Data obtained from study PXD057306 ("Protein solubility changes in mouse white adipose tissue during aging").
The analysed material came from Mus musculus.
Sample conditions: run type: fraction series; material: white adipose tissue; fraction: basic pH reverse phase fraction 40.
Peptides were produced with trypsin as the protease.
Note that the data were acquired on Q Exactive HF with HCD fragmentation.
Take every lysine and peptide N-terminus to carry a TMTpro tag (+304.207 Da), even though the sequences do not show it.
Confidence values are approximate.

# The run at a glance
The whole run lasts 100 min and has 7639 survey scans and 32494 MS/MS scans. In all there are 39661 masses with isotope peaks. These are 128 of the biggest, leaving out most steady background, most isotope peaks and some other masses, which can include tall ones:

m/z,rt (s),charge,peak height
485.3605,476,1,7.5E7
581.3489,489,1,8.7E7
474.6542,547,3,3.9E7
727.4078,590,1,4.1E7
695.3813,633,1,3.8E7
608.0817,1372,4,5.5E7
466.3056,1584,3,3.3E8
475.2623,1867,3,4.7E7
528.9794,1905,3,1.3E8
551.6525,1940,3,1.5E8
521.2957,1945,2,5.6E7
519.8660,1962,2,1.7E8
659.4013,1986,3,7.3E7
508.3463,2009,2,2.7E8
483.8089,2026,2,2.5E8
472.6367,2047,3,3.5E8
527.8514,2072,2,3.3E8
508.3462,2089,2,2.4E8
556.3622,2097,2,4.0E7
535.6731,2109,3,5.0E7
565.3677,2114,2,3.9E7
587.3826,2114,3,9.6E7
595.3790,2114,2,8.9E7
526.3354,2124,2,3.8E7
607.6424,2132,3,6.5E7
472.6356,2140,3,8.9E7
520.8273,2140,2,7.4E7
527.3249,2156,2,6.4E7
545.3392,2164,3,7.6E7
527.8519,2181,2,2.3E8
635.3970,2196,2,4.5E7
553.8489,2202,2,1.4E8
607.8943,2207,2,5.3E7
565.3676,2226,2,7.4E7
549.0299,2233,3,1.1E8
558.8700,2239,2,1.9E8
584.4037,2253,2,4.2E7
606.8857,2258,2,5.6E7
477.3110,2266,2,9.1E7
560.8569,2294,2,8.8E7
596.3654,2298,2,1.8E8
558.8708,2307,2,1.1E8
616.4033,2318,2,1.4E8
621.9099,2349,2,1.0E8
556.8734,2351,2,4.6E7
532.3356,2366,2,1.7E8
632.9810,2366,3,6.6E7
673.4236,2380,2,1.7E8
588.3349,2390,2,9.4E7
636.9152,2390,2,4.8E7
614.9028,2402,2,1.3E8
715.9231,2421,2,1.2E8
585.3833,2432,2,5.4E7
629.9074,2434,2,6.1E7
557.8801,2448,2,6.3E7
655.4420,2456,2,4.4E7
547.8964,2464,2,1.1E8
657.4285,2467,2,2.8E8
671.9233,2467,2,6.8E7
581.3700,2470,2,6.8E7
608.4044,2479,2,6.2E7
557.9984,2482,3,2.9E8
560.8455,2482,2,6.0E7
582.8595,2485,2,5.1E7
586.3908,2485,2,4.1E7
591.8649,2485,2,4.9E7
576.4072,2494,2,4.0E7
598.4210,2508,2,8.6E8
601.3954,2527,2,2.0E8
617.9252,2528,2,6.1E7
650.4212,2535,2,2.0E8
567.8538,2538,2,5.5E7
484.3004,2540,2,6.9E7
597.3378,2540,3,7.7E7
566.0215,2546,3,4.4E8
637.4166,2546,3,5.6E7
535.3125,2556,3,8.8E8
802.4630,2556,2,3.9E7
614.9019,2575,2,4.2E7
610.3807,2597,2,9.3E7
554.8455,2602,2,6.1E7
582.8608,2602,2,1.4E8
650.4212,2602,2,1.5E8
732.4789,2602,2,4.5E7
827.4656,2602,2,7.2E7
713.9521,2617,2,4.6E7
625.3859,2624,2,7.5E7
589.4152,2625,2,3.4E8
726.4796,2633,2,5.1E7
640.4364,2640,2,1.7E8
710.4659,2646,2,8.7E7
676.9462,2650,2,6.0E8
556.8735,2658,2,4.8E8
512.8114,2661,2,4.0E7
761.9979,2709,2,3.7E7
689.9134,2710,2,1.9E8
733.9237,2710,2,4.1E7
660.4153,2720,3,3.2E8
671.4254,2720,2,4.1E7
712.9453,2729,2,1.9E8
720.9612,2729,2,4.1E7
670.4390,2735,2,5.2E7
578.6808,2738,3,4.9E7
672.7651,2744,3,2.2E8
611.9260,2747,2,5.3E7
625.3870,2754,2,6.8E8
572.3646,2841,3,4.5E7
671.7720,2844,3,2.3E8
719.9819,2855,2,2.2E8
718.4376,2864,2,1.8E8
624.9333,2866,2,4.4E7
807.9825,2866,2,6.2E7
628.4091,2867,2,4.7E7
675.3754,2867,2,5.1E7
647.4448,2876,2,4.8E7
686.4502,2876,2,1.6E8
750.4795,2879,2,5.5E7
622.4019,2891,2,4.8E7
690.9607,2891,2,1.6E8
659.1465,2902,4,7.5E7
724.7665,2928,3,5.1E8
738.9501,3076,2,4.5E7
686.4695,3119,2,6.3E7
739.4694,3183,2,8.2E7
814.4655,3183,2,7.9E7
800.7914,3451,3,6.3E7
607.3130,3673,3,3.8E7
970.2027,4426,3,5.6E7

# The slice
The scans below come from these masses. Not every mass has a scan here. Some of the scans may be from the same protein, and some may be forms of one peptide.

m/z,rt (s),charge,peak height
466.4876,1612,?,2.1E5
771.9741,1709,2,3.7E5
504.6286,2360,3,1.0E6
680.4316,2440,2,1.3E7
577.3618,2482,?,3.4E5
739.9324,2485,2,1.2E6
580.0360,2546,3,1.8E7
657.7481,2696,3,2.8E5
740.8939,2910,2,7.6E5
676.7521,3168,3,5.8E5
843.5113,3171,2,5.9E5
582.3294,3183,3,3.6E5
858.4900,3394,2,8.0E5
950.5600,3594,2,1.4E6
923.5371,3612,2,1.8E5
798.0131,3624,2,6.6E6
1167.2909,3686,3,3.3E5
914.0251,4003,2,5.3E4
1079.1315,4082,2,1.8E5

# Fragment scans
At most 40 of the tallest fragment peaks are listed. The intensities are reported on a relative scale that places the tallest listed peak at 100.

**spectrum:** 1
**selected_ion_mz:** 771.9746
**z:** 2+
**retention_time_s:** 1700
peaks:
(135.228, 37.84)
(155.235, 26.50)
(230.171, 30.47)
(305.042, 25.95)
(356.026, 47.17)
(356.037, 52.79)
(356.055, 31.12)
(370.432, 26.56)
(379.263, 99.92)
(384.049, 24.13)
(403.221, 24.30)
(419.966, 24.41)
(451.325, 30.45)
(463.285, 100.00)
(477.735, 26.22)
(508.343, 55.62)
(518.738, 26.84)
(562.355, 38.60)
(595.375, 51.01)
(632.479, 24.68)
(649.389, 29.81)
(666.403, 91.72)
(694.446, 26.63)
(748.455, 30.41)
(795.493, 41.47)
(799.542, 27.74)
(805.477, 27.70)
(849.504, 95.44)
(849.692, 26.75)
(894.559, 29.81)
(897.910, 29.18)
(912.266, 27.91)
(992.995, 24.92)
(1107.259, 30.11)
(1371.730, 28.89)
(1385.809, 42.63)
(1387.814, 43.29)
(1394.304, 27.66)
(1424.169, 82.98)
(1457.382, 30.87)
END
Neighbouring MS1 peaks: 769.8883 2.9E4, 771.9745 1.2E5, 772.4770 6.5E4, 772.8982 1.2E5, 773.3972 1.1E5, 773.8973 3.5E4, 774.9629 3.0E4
Peptide call: GTVSVTVSGK
Assignment confidence: 0.99
From: Plasminogen (Plg, P20918)
Fragment ions: 451.325 y1, 463.285 b2, 508.343 y2, 562.355 b3, 595.375 y3, 649.389 b4, 694.446 y4, 748.455 b5, 795.493 y5, 849.504 b6, 894.559 y6

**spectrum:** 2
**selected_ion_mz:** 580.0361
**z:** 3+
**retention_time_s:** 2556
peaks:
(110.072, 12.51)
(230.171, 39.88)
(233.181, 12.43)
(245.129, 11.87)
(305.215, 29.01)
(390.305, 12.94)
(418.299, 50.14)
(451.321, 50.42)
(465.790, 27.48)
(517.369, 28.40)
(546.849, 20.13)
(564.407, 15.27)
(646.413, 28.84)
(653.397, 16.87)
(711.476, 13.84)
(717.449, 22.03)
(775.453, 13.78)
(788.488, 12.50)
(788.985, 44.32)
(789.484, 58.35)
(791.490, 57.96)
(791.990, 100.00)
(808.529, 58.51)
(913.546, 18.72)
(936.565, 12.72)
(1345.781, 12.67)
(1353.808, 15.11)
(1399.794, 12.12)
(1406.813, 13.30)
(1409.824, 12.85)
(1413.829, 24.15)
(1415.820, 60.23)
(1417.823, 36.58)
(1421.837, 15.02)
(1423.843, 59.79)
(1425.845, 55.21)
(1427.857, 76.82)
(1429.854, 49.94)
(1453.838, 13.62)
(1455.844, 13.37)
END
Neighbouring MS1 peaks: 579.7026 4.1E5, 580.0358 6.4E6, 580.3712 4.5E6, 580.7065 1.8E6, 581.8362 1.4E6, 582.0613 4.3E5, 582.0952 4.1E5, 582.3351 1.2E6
Peptide call: LVEAGRPFIK
Assignment confidence: 0.99
From: Short/branched chain specific acyl-CoA dehydrogenase, mitochondrial (Acadsb, Q9DBL1)
Fragment ions: 305.215 cleaved tag, 390.305 a1, 418.299 b1, 451.321 y1, 465.790 b6²⁺, 517.369 b2, 546.849 y7²⁺, 564.407 y2, 646.413 b3, 711.476 y3, 717.449 b4, 808.529 y4, 913.546 b6-NH3

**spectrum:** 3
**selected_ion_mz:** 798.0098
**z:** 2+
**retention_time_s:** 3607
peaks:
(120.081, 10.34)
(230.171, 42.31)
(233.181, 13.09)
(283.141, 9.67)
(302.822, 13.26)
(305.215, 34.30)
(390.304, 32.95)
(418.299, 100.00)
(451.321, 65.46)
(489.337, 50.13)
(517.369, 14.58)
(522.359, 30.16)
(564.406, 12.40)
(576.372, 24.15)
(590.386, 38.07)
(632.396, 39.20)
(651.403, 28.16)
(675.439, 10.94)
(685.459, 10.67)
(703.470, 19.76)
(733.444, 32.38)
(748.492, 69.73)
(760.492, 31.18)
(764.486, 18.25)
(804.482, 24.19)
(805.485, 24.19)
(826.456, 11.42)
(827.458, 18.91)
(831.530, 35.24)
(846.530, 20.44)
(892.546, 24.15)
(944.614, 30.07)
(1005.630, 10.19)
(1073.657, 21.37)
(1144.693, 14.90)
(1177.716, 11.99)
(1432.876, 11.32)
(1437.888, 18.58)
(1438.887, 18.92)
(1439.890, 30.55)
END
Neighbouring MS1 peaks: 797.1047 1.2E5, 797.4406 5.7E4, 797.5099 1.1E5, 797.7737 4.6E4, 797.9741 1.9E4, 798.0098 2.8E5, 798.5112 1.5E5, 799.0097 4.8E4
Peptide call: LATLGALEAK
Assignment confidence: 0.99
From: Ectonucleoside triphosphate diphosphohydrolase 5 (Entpd5, Q9WUZ9)
Fragment ions: 305.215 cleaved tag, 390.304 a1, 418.299 b1, 451.321 y1, 489.337 b2, 522.359 y2, 590.386 b3, 651.403 y3, 685.459 b4-H2O, 703.470 b4, 760.492 b5, 764.486 y4, 831.530 b6, 892.546 y6, 944.614 b7, 1005.630 y7, 1073.657 b8, 1144.693 b9, 1177.716 y9
Probable second peptide in the scan: LVDTLPSIK, charge 2, m/z 797.51; its peaks: 517.369 b2, 564.406 y2, 632.396 b3, 733.444 b4, 748.492 y4, 846.530 b5

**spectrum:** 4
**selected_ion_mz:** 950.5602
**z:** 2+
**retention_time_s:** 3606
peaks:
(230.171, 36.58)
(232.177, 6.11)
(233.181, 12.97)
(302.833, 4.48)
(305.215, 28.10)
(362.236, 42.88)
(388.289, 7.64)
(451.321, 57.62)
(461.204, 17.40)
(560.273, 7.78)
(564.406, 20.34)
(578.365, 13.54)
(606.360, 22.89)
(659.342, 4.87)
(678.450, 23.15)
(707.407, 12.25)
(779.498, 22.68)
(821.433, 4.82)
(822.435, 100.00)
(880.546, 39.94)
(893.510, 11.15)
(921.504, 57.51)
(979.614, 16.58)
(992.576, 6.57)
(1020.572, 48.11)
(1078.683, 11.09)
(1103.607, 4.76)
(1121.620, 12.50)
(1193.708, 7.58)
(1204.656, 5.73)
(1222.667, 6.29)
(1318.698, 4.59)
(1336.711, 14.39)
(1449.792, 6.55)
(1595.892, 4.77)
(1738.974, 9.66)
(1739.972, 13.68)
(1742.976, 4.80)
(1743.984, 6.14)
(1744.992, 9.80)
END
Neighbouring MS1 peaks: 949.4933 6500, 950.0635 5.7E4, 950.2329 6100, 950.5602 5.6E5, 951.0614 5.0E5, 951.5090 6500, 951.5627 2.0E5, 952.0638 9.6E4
Peptide call: GPFTDVVTTNLK
Assignment confidence: 0.99
From: Vesicle-associated membrane protein-associated protein A (Vapa, Q9WV55) (or a close relative)
Fragment ions: 305.215 cleaved tag, 362.236 b1, 451.321 y1, 461.204 internal PFTD, 560.273 internal PFTDV, 564.406 y2, 578.365 a3, 606.360 b3, 659.342 internal PFTDVV, 678.450 y3, 707.407 b4, 779.498 y4, 822.435 b5, 880.546 y5, 893.510 a6, 921.504 b6, 979.614 y6, 992.576 a7, 1020.572 b7, 1078.683 y7, 1103.607 b8-H2O, 1121.620 b8, 1193.708 y8, 1204.656 b9-H2O, 1222.667 b9, 1318.698 b10-H2O, 1336.711 b10, 1449.792 b11

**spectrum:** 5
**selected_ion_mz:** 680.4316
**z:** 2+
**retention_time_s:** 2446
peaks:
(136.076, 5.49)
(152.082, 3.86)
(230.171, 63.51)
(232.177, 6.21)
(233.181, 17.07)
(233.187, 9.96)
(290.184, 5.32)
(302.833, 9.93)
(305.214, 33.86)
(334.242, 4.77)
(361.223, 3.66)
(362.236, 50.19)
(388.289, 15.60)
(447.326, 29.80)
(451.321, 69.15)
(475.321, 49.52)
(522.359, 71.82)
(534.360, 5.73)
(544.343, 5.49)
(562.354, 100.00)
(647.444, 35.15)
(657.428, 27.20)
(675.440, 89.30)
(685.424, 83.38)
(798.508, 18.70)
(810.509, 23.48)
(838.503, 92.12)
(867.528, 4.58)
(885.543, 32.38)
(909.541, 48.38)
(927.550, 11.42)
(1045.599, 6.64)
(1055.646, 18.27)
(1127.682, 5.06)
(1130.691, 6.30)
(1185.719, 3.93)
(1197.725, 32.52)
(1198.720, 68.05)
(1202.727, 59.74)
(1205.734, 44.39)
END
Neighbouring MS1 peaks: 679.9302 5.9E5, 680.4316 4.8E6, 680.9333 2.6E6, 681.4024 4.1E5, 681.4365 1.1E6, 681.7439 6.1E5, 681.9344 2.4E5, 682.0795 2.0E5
Peptide call: GLSLYAK
Assignment confidence: 0.99
From: Alpha-1-acid glycoprotein 1 (Orm1, Q60590)
Fragment ions: 136.076 imm Y, 305.214 cleaved tag, 334.242 a1, 362.236 b1, 447.326 a2, 451.321 y1, 475.321 b2, 522.359 y2, 534.360 a3, 544.343 b3-H2O, 562.354 b3, 647.444 a4, 657.428 b4-H2O, 675.440 b4, 685.424 y3, 798.508 y4, 810.509 a5, 838.503 b5, 867.528 y5-H2O, 885.543 y5, 909.541 b6

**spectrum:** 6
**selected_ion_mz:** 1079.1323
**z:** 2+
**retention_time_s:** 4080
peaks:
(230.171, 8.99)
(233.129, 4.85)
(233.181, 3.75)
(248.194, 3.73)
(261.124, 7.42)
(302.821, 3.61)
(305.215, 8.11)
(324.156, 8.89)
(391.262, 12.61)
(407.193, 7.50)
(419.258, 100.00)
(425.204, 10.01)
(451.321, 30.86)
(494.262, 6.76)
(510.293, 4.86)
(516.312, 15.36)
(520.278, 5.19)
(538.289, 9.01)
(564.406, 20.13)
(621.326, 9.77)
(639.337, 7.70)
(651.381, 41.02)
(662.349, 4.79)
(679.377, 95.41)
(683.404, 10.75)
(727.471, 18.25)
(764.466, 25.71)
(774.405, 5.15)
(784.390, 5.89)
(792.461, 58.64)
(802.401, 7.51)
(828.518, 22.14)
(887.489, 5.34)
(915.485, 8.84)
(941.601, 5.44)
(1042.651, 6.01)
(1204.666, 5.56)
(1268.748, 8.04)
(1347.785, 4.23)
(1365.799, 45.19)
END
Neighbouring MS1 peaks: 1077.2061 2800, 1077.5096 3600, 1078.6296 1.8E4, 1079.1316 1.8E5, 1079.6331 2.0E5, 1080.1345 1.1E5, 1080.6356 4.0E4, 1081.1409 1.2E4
Peptide call: NPYLPPETITYLK
Assignment confidence: 0.99
From: Apolipoprotein D (Apod, P51910)
Fragment ions: 233.129 internal PY-CO, 261.124 internal PY, 305.215 cleaved tag, 324.156 internal PPE, 391.262 a1, 419.258 b1, 425.204 internal PPET, 451.321 y1, 516.312 b2, 538.289 internal PPETI, 564.406 y2, 639.337 internal PPETIT, 651.381 a3, 662.349 b3-NH3, 679.377 b3, 683.404 y9²⁺, 727.471 y3, 764.466 a4, 792.461 b4, 828.518 y4, 941.601 y5, 1042.651 y6, 1268.748 y8, 1347.785 y9-H2O, 1365.799 y9

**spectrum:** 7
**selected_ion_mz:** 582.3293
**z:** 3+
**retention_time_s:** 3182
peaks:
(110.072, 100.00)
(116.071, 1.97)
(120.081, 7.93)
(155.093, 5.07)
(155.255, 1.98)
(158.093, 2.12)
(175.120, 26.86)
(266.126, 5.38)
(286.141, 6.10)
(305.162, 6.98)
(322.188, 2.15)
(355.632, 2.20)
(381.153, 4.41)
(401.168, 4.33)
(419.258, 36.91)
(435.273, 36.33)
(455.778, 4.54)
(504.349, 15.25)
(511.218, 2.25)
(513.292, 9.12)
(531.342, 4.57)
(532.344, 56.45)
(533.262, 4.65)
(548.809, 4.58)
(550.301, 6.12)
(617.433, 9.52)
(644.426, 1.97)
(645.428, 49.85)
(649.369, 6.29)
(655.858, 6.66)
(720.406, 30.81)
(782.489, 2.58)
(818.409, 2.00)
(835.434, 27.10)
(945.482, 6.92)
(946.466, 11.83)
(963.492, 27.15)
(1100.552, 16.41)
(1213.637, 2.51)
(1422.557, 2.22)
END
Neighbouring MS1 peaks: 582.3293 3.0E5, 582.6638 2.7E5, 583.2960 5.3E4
Peptide call: NLLHQDAVDLFR
Assignment confidence: 0.99
From: Cytochrome c oxidase assembly protein COX16 homolog, mitochondrial (S2bpcox16, E9PVN6)
Fragment ions: 110.072 imm H, 120.081 imm F, 158.093 y1-NH3, 175.120 y1, 266.126 internal HQ, 286.141 internal DAV, 305.162 y2-NH3, 322.188 y2, 381.153 internal HQD, 401.168 internal DAVD, 419.258 b1, 435.273 y3, 455.778 b5²⁺, 504.349 a2, 513.292 b6²⁺, 532.344 b2, 548.809 b7²⁺, 550.301 y4, 617.433 a3, 645.428 b3, 649.369 y5, 655.858 b9²⁺, 720.406 y6, 782.489 b4, 818.409 y7-NH3, 835.434 y7, 945.482 y8-H2O, 946.466 y8-NH3, 963.492 y8, 1100.552 y9, 1213.637 y10

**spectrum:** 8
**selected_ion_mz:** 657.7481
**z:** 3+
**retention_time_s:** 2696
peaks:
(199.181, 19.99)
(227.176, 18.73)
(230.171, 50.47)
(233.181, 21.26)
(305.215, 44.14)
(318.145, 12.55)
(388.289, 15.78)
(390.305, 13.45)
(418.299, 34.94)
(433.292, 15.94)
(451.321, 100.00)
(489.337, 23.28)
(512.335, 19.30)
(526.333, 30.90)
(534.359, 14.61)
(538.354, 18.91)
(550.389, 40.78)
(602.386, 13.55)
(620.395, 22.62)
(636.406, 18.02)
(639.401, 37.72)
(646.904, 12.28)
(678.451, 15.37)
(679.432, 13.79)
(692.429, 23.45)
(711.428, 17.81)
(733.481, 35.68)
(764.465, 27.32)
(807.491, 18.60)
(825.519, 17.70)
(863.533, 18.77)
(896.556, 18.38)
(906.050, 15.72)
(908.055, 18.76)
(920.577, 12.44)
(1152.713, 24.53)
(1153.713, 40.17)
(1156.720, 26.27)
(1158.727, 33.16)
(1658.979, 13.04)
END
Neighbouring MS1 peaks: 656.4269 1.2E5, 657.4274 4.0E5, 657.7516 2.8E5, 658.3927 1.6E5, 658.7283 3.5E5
Peptide call: KQWLQEVK
Assignment confidence: 0.99
From: Aspartate aminotransferase, mitochondrial (Got2, P05202)
Fragment ions: 305.215 cleaved tag, 433.292 b2²⁺, 451.321 y1, 526.333 b3²⁺, 550.389 y2, 646.904 b5²⁺, 679.432 y3, 711.428 b6²⁺, 807.491 y4, 920.577 y5

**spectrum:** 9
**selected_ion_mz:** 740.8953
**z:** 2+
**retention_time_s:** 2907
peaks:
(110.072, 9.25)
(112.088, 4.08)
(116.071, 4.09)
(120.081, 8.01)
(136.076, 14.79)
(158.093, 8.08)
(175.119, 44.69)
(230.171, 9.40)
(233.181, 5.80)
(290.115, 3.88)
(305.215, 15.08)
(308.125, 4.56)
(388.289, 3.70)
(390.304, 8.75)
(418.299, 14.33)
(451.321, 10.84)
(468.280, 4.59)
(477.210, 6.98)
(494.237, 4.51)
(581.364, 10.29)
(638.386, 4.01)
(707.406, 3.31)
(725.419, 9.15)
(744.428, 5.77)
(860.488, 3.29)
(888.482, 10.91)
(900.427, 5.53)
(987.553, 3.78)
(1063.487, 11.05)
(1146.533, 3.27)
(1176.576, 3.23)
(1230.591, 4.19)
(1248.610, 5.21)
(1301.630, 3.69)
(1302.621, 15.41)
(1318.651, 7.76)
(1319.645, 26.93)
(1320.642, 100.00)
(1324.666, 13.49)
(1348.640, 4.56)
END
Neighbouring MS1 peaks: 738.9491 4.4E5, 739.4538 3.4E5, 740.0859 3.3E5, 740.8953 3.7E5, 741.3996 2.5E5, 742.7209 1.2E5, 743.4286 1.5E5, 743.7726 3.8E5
Peptide call: LYGSYVFGDR
Assignment confidence: 0.99
From: Hedgehog-interacting protein (Hhip, Q7TN16)
Fragment ions: 112.088 imm R-NH3, 120.081 imm F, 136.076 imm Y, 158.093 y1-NH3, 175.119 y1, 290.115 internal YGS-H2O, 305.215 cleaved tag, 308.125 internal YGS, 390.304 a1, 418.299 b1, 477.210 y4-NH3, 494.237 y4, 581.364 b2, 638.386 b3, 707.406 b4-H2O, 725.419 b4, 860.488 a5, 888.482 b5, 900.427 y8, 987.553 b6, 1063.487 y9

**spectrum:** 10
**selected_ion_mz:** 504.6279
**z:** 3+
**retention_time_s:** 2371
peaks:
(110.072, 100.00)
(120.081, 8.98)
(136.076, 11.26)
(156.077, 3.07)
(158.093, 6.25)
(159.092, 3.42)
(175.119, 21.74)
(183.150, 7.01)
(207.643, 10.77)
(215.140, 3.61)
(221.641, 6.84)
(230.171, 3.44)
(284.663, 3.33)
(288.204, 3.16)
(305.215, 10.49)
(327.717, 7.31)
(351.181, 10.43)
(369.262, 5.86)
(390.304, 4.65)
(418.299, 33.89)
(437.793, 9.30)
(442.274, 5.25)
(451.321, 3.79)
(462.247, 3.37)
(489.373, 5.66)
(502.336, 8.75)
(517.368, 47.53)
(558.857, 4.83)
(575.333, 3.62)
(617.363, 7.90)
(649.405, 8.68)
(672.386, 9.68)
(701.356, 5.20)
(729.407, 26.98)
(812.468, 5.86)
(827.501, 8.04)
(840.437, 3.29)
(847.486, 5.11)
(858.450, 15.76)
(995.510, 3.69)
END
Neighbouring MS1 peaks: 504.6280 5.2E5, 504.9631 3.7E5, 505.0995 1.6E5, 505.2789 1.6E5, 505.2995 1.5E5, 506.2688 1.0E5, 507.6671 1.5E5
Peptide call: LVHEGPLTWR
Assignment confidence: 0.99
From: Rho guanine nucleotide exchange factor 1 (Arhgef1, Q61210)
Fragment ions: 110.072 imm H, 158.093 y1-NH3, 159.092 imm W, 175.119 y1, 215.140 internal LT, 305.215 cleaved tag, 327.717 b3²⁺, 390.304 a1, 418.299 b1, 462.247 y3, 489.373 a2, 517.368 b2, 575.333 y4, 672.386 y5, 729.407 y6, 840.437 y7-H2O, 858.450 y7, 995.510 y8
Probable second peptide in the scan: HSGDYFTLLR, charge 3, m/z 504.94; its peaks: 288.204 y2, 502.336 y4, 649.405 y5, 701.356 b4, 812.468 y6

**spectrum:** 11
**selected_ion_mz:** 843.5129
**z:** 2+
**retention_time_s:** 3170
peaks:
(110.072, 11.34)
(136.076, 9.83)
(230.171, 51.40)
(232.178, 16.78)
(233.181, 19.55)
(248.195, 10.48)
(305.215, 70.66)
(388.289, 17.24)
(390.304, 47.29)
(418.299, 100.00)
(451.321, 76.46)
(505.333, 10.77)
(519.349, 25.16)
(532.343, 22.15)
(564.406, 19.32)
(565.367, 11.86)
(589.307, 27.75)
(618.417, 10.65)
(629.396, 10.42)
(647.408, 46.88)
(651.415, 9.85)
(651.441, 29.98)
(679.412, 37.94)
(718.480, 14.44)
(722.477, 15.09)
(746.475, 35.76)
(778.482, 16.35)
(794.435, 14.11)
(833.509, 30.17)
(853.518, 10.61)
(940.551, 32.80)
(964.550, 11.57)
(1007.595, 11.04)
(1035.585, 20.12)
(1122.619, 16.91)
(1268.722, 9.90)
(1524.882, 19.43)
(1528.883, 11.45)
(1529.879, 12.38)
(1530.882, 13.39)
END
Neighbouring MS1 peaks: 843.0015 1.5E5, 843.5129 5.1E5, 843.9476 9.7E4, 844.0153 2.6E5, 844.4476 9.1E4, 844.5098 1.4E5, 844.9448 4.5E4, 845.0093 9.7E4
Peptide call: ITQVSMASLK
Assignment confidence: 0.99
From: Exocyst complex component 2 (Exoc2, Q9D4H1)
Fragment ions: 305.215 cleaved tag, 390.304 a1, 418.299 b1, 451.321 y1, 519.349 b2, 564.406 y2, 629.396 b3-H2O, 647.408 b3, 651.441 y3, 718.480 a4, 722.477 y4, 746.475 b4, 833.509 b5, 853.518 y5, 940.551 y6, 964.550 b6, 1007.595 a7, 1035.585 b7, 1122.619 b8, 1268.722 y9

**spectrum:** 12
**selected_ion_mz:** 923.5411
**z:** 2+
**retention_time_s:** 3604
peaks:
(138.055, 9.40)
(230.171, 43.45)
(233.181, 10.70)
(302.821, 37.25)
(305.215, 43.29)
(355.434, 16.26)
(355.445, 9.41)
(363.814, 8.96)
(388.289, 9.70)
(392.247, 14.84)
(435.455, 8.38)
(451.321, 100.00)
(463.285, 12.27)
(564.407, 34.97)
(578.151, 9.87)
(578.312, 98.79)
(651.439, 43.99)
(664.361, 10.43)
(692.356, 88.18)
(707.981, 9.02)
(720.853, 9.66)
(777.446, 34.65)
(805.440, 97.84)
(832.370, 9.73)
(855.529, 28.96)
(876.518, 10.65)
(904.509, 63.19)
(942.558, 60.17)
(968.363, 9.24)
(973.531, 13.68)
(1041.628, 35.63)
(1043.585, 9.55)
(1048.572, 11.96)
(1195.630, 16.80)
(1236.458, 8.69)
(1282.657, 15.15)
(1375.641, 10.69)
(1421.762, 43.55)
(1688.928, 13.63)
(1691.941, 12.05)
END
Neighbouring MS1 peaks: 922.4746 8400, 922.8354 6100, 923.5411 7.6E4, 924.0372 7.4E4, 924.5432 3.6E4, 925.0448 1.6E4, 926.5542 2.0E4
Peptide call: SADNLVSGFSLK
Assignment confidence: 0.90
From: Plasma kallikrein (Klkb1, P26262)
Fragment ions: 305.215 cleaved tag, 392.247 b1, 451.321 y1, 463.285 b2, 564.407 y2, 578.312 b3, 651.439 y3, 664.361 a4, 692.356 b4, 777.446 a5, 805.440 b5, 855.529 y5, 876.518 a6, 904.509 b6, 942.558 y6, 973.531 b7-H2O, 1041.628 y7, 1048.572 b8, 1195.630 b9, 1282.657 b10

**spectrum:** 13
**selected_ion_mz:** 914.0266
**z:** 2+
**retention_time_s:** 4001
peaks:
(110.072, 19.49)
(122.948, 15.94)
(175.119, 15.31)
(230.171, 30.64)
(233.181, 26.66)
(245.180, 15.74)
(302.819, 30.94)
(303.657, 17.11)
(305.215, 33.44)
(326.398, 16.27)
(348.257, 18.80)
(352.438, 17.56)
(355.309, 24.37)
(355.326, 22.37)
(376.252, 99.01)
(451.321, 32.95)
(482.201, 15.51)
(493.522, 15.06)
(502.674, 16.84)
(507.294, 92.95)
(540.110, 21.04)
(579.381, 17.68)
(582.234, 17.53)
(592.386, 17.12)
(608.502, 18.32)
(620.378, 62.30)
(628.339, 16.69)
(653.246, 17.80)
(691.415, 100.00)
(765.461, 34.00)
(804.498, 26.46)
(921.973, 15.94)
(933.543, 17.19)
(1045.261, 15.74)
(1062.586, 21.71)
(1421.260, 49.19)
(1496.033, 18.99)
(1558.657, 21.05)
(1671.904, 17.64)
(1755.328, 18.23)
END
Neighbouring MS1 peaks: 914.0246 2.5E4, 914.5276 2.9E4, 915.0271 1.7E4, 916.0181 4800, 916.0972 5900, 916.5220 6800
Peptide call: AMLAIEEWQK
Assignment confidence: 0.99
From: EH domain-binding protein 1-like protein 1 (Ehbp1l1, Q99MS7)
Fragment ions: 305.215 cleaved tag, 348.257 a1, 376.252 b1, 451.321 y1, 507.294 b2, 579.381 y2, 592.386 a3, 620.378 b3, 691.415 b4, 765.461 y3, 804.498 b5, 933.543 b6, 1062.586 b7

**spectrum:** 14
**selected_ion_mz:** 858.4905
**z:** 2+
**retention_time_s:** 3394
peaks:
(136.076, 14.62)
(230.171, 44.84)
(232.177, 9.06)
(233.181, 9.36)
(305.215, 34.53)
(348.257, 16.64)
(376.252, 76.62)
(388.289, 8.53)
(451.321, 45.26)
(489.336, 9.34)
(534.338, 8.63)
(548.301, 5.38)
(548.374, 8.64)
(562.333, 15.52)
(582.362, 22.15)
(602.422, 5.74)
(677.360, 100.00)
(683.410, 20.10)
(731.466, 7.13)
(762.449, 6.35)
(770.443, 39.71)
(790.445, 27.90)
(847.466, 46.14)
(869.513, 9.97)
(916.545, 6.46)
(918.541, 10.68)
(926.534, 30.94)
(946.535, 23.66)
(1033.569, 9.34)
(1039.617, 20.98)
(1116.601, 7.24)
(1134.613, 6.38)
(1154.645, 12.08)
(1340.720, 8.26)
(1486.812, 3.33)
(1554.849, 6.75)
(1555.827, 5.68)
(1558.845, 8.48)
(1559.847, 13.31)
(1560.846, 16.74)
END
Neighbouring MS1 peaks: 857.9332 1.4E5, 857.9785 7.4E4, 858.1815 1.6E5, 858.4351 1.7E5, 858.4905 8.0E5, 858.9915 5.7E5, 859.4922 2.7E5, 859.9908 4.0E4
Peptide call: AWDIGVSTMK
Assignment confidence: 0.99
From: Peptidyl-prolyl cis-trans isomerase FKBP5 (Fkbp5, Q64378)
Fragment ions: 305.215 cleaved tag, 348.257 a1, 376.252 b1, 451.321 y1, 534.338 a2, 562.333 b2, 582.362 y2, 677.360 b3, 683.410 y3, 762.449 a4, 770.443 y4, 790.445 b4, 847.466 b5, 869.513 y5, 918.541 a6, 926.534 y6, 946.535 b6, 1033.569 b7, 1039.617 y7, 1116.601 b8-H2O, 1134.613 b8, 1154.645 y8, 1340.720 y9

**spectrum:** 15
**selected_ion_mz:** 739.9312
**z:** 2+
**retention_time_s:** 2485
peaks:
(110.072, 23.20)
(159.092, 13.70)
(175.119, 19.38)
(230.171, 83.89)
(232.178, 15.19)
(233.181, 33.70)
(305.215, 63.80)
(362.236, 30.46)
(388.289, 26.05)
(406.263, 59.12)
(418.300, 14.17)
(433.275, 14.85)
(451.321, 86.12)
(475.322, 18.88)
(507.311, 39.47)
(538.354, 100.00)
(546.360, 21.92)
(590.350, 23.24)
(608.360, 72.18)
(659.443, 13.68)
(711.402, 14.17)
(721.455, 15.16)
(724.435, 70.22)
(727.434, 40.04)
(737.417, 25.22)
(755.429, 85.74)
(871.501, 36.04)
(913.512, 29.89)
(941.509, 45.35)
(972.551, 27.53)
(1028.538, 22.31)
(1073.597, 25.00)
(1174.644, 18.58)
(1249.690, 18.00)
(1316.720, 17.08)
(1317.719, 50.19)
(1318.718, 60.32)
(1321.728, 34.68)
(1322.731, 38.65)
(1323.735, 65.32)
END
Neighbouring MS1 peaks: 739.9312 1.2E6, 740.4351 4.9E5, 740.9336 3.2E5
Peptide call: TTTFWSK
Assignment confidence: 0.99
From: Sodium/myo-inositol cotransporter (Slc5a3, Q9JKZ2)
Fragment ions: 159.092 imm W, 305.215 cleaved tag, 406.263 b1, 451.321 y1, 507.311 b2, 538.354 y2, 590.350 b3-H2O, 608.360 b3, 724.435 y3, 727.434 a4, 737.417 b4-H2O, 755.429 b4, 871.501 y4, 913.512 a5, 941.509 b5, 972.551 y5, 1028.538 b6, 1073.597 y6

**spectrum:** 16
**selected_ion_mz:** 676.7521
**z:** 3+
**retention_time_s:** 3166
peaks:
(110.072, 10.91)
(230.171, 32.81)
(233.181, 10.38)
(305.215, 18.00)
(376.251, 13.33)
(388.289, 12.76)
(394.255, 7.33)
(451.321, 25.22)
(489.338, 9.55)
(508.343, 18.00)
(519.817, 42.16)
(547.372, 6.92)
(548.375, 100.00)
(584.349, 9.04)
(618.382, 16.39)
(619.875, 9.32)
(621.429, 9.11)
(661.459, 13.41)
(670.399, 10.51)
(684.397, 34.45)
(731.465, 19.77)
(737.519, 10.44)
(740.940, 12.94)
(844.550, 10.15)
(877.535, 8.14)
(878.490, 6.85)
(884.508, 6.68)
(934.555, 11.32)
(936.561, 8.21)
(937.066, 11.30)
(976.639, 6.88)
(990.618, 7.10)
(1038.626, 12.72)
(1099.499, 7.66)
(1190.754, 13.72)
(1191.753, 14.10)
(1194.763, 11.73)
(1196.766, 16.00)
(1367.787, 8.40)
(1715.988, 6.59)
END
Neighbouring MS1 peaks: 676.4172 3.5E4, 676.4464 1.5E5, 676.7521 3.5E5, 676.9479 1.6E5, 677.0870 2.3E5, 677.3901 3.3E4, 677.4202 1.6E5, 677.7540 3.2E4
Peptide call: KWDLSELPK
Assignment confidence: 0.99
From: Probable ATP-dependent RNA helicase DDX17 (Ddx17, Q501J6)
Fragment ions: 305.215 cleaved tag, 451.321 y1, 519.817 b3²⁺, 548.375 y2, 619.875 b5²⁺, 661.459 y3, 684.397 b6²⁺, 737.519 b1, 740.940 b7²⁺, 877.535 y5, 990.618 y6, 1038.626 b3, 1367.787 b6

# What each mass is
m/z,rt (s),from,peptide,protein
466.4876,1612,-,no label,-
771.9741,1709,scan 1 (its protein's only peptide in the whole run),GTVSVTVSGK,Plg (rests on one peptide)
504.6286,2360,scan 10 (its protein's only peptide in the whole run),LVHEGPLTWR,Arhgef1 (rests on one peptide)
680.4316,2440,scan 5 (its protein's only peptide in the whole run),GLSLYAK,Orm1 (rests on one peptide)
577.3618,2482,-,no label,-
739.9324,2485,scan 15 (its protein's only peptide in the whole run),TTTFWSK,Slc5a3 (rests on one peptide)
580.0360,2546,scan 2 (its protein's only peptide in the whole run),LVEAGRPFIK,Acadsb (rests on one peptide)
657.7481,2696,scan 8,KQWLQEVK,Got2
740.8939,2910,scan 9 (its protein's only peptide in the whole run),LYGSYVFGDR,Hhip (rests on one peptide)
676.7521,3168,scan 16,KWDLSELPK,Ddx17
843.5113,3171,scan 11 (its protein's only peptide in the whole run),ITQVSMASLK,Exoc2 (rests on one peptide)
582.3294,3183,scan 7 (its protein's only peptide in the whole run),NLLHQDAVDLFR,S2bpcox16 (rests on one peptide)
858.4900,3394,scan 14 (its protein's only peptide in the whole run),AWDIGVSTMK,Fkbp5 (rests on one peptide)
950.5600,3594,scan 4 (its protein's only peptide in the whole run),GPFTDVVTTNLK,Vapa (or a close relative) (rests on one peptide)
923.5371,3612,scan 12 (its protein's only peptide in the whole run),SADNLVSGFSLK,Klkb1 (rests on one peptide)
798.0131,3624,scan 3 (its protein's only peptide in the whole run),LATLGALEAK,Entpd5 (rests on one peptide)
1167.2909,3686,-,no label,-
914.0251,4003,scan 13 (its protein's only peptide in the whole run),AMLAIEEWQK,Ehbp1l1 (rests on one peptide)
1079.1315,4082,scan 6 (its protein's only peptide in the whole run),NPYLPPETITYLK,Apod (rests on one peptide)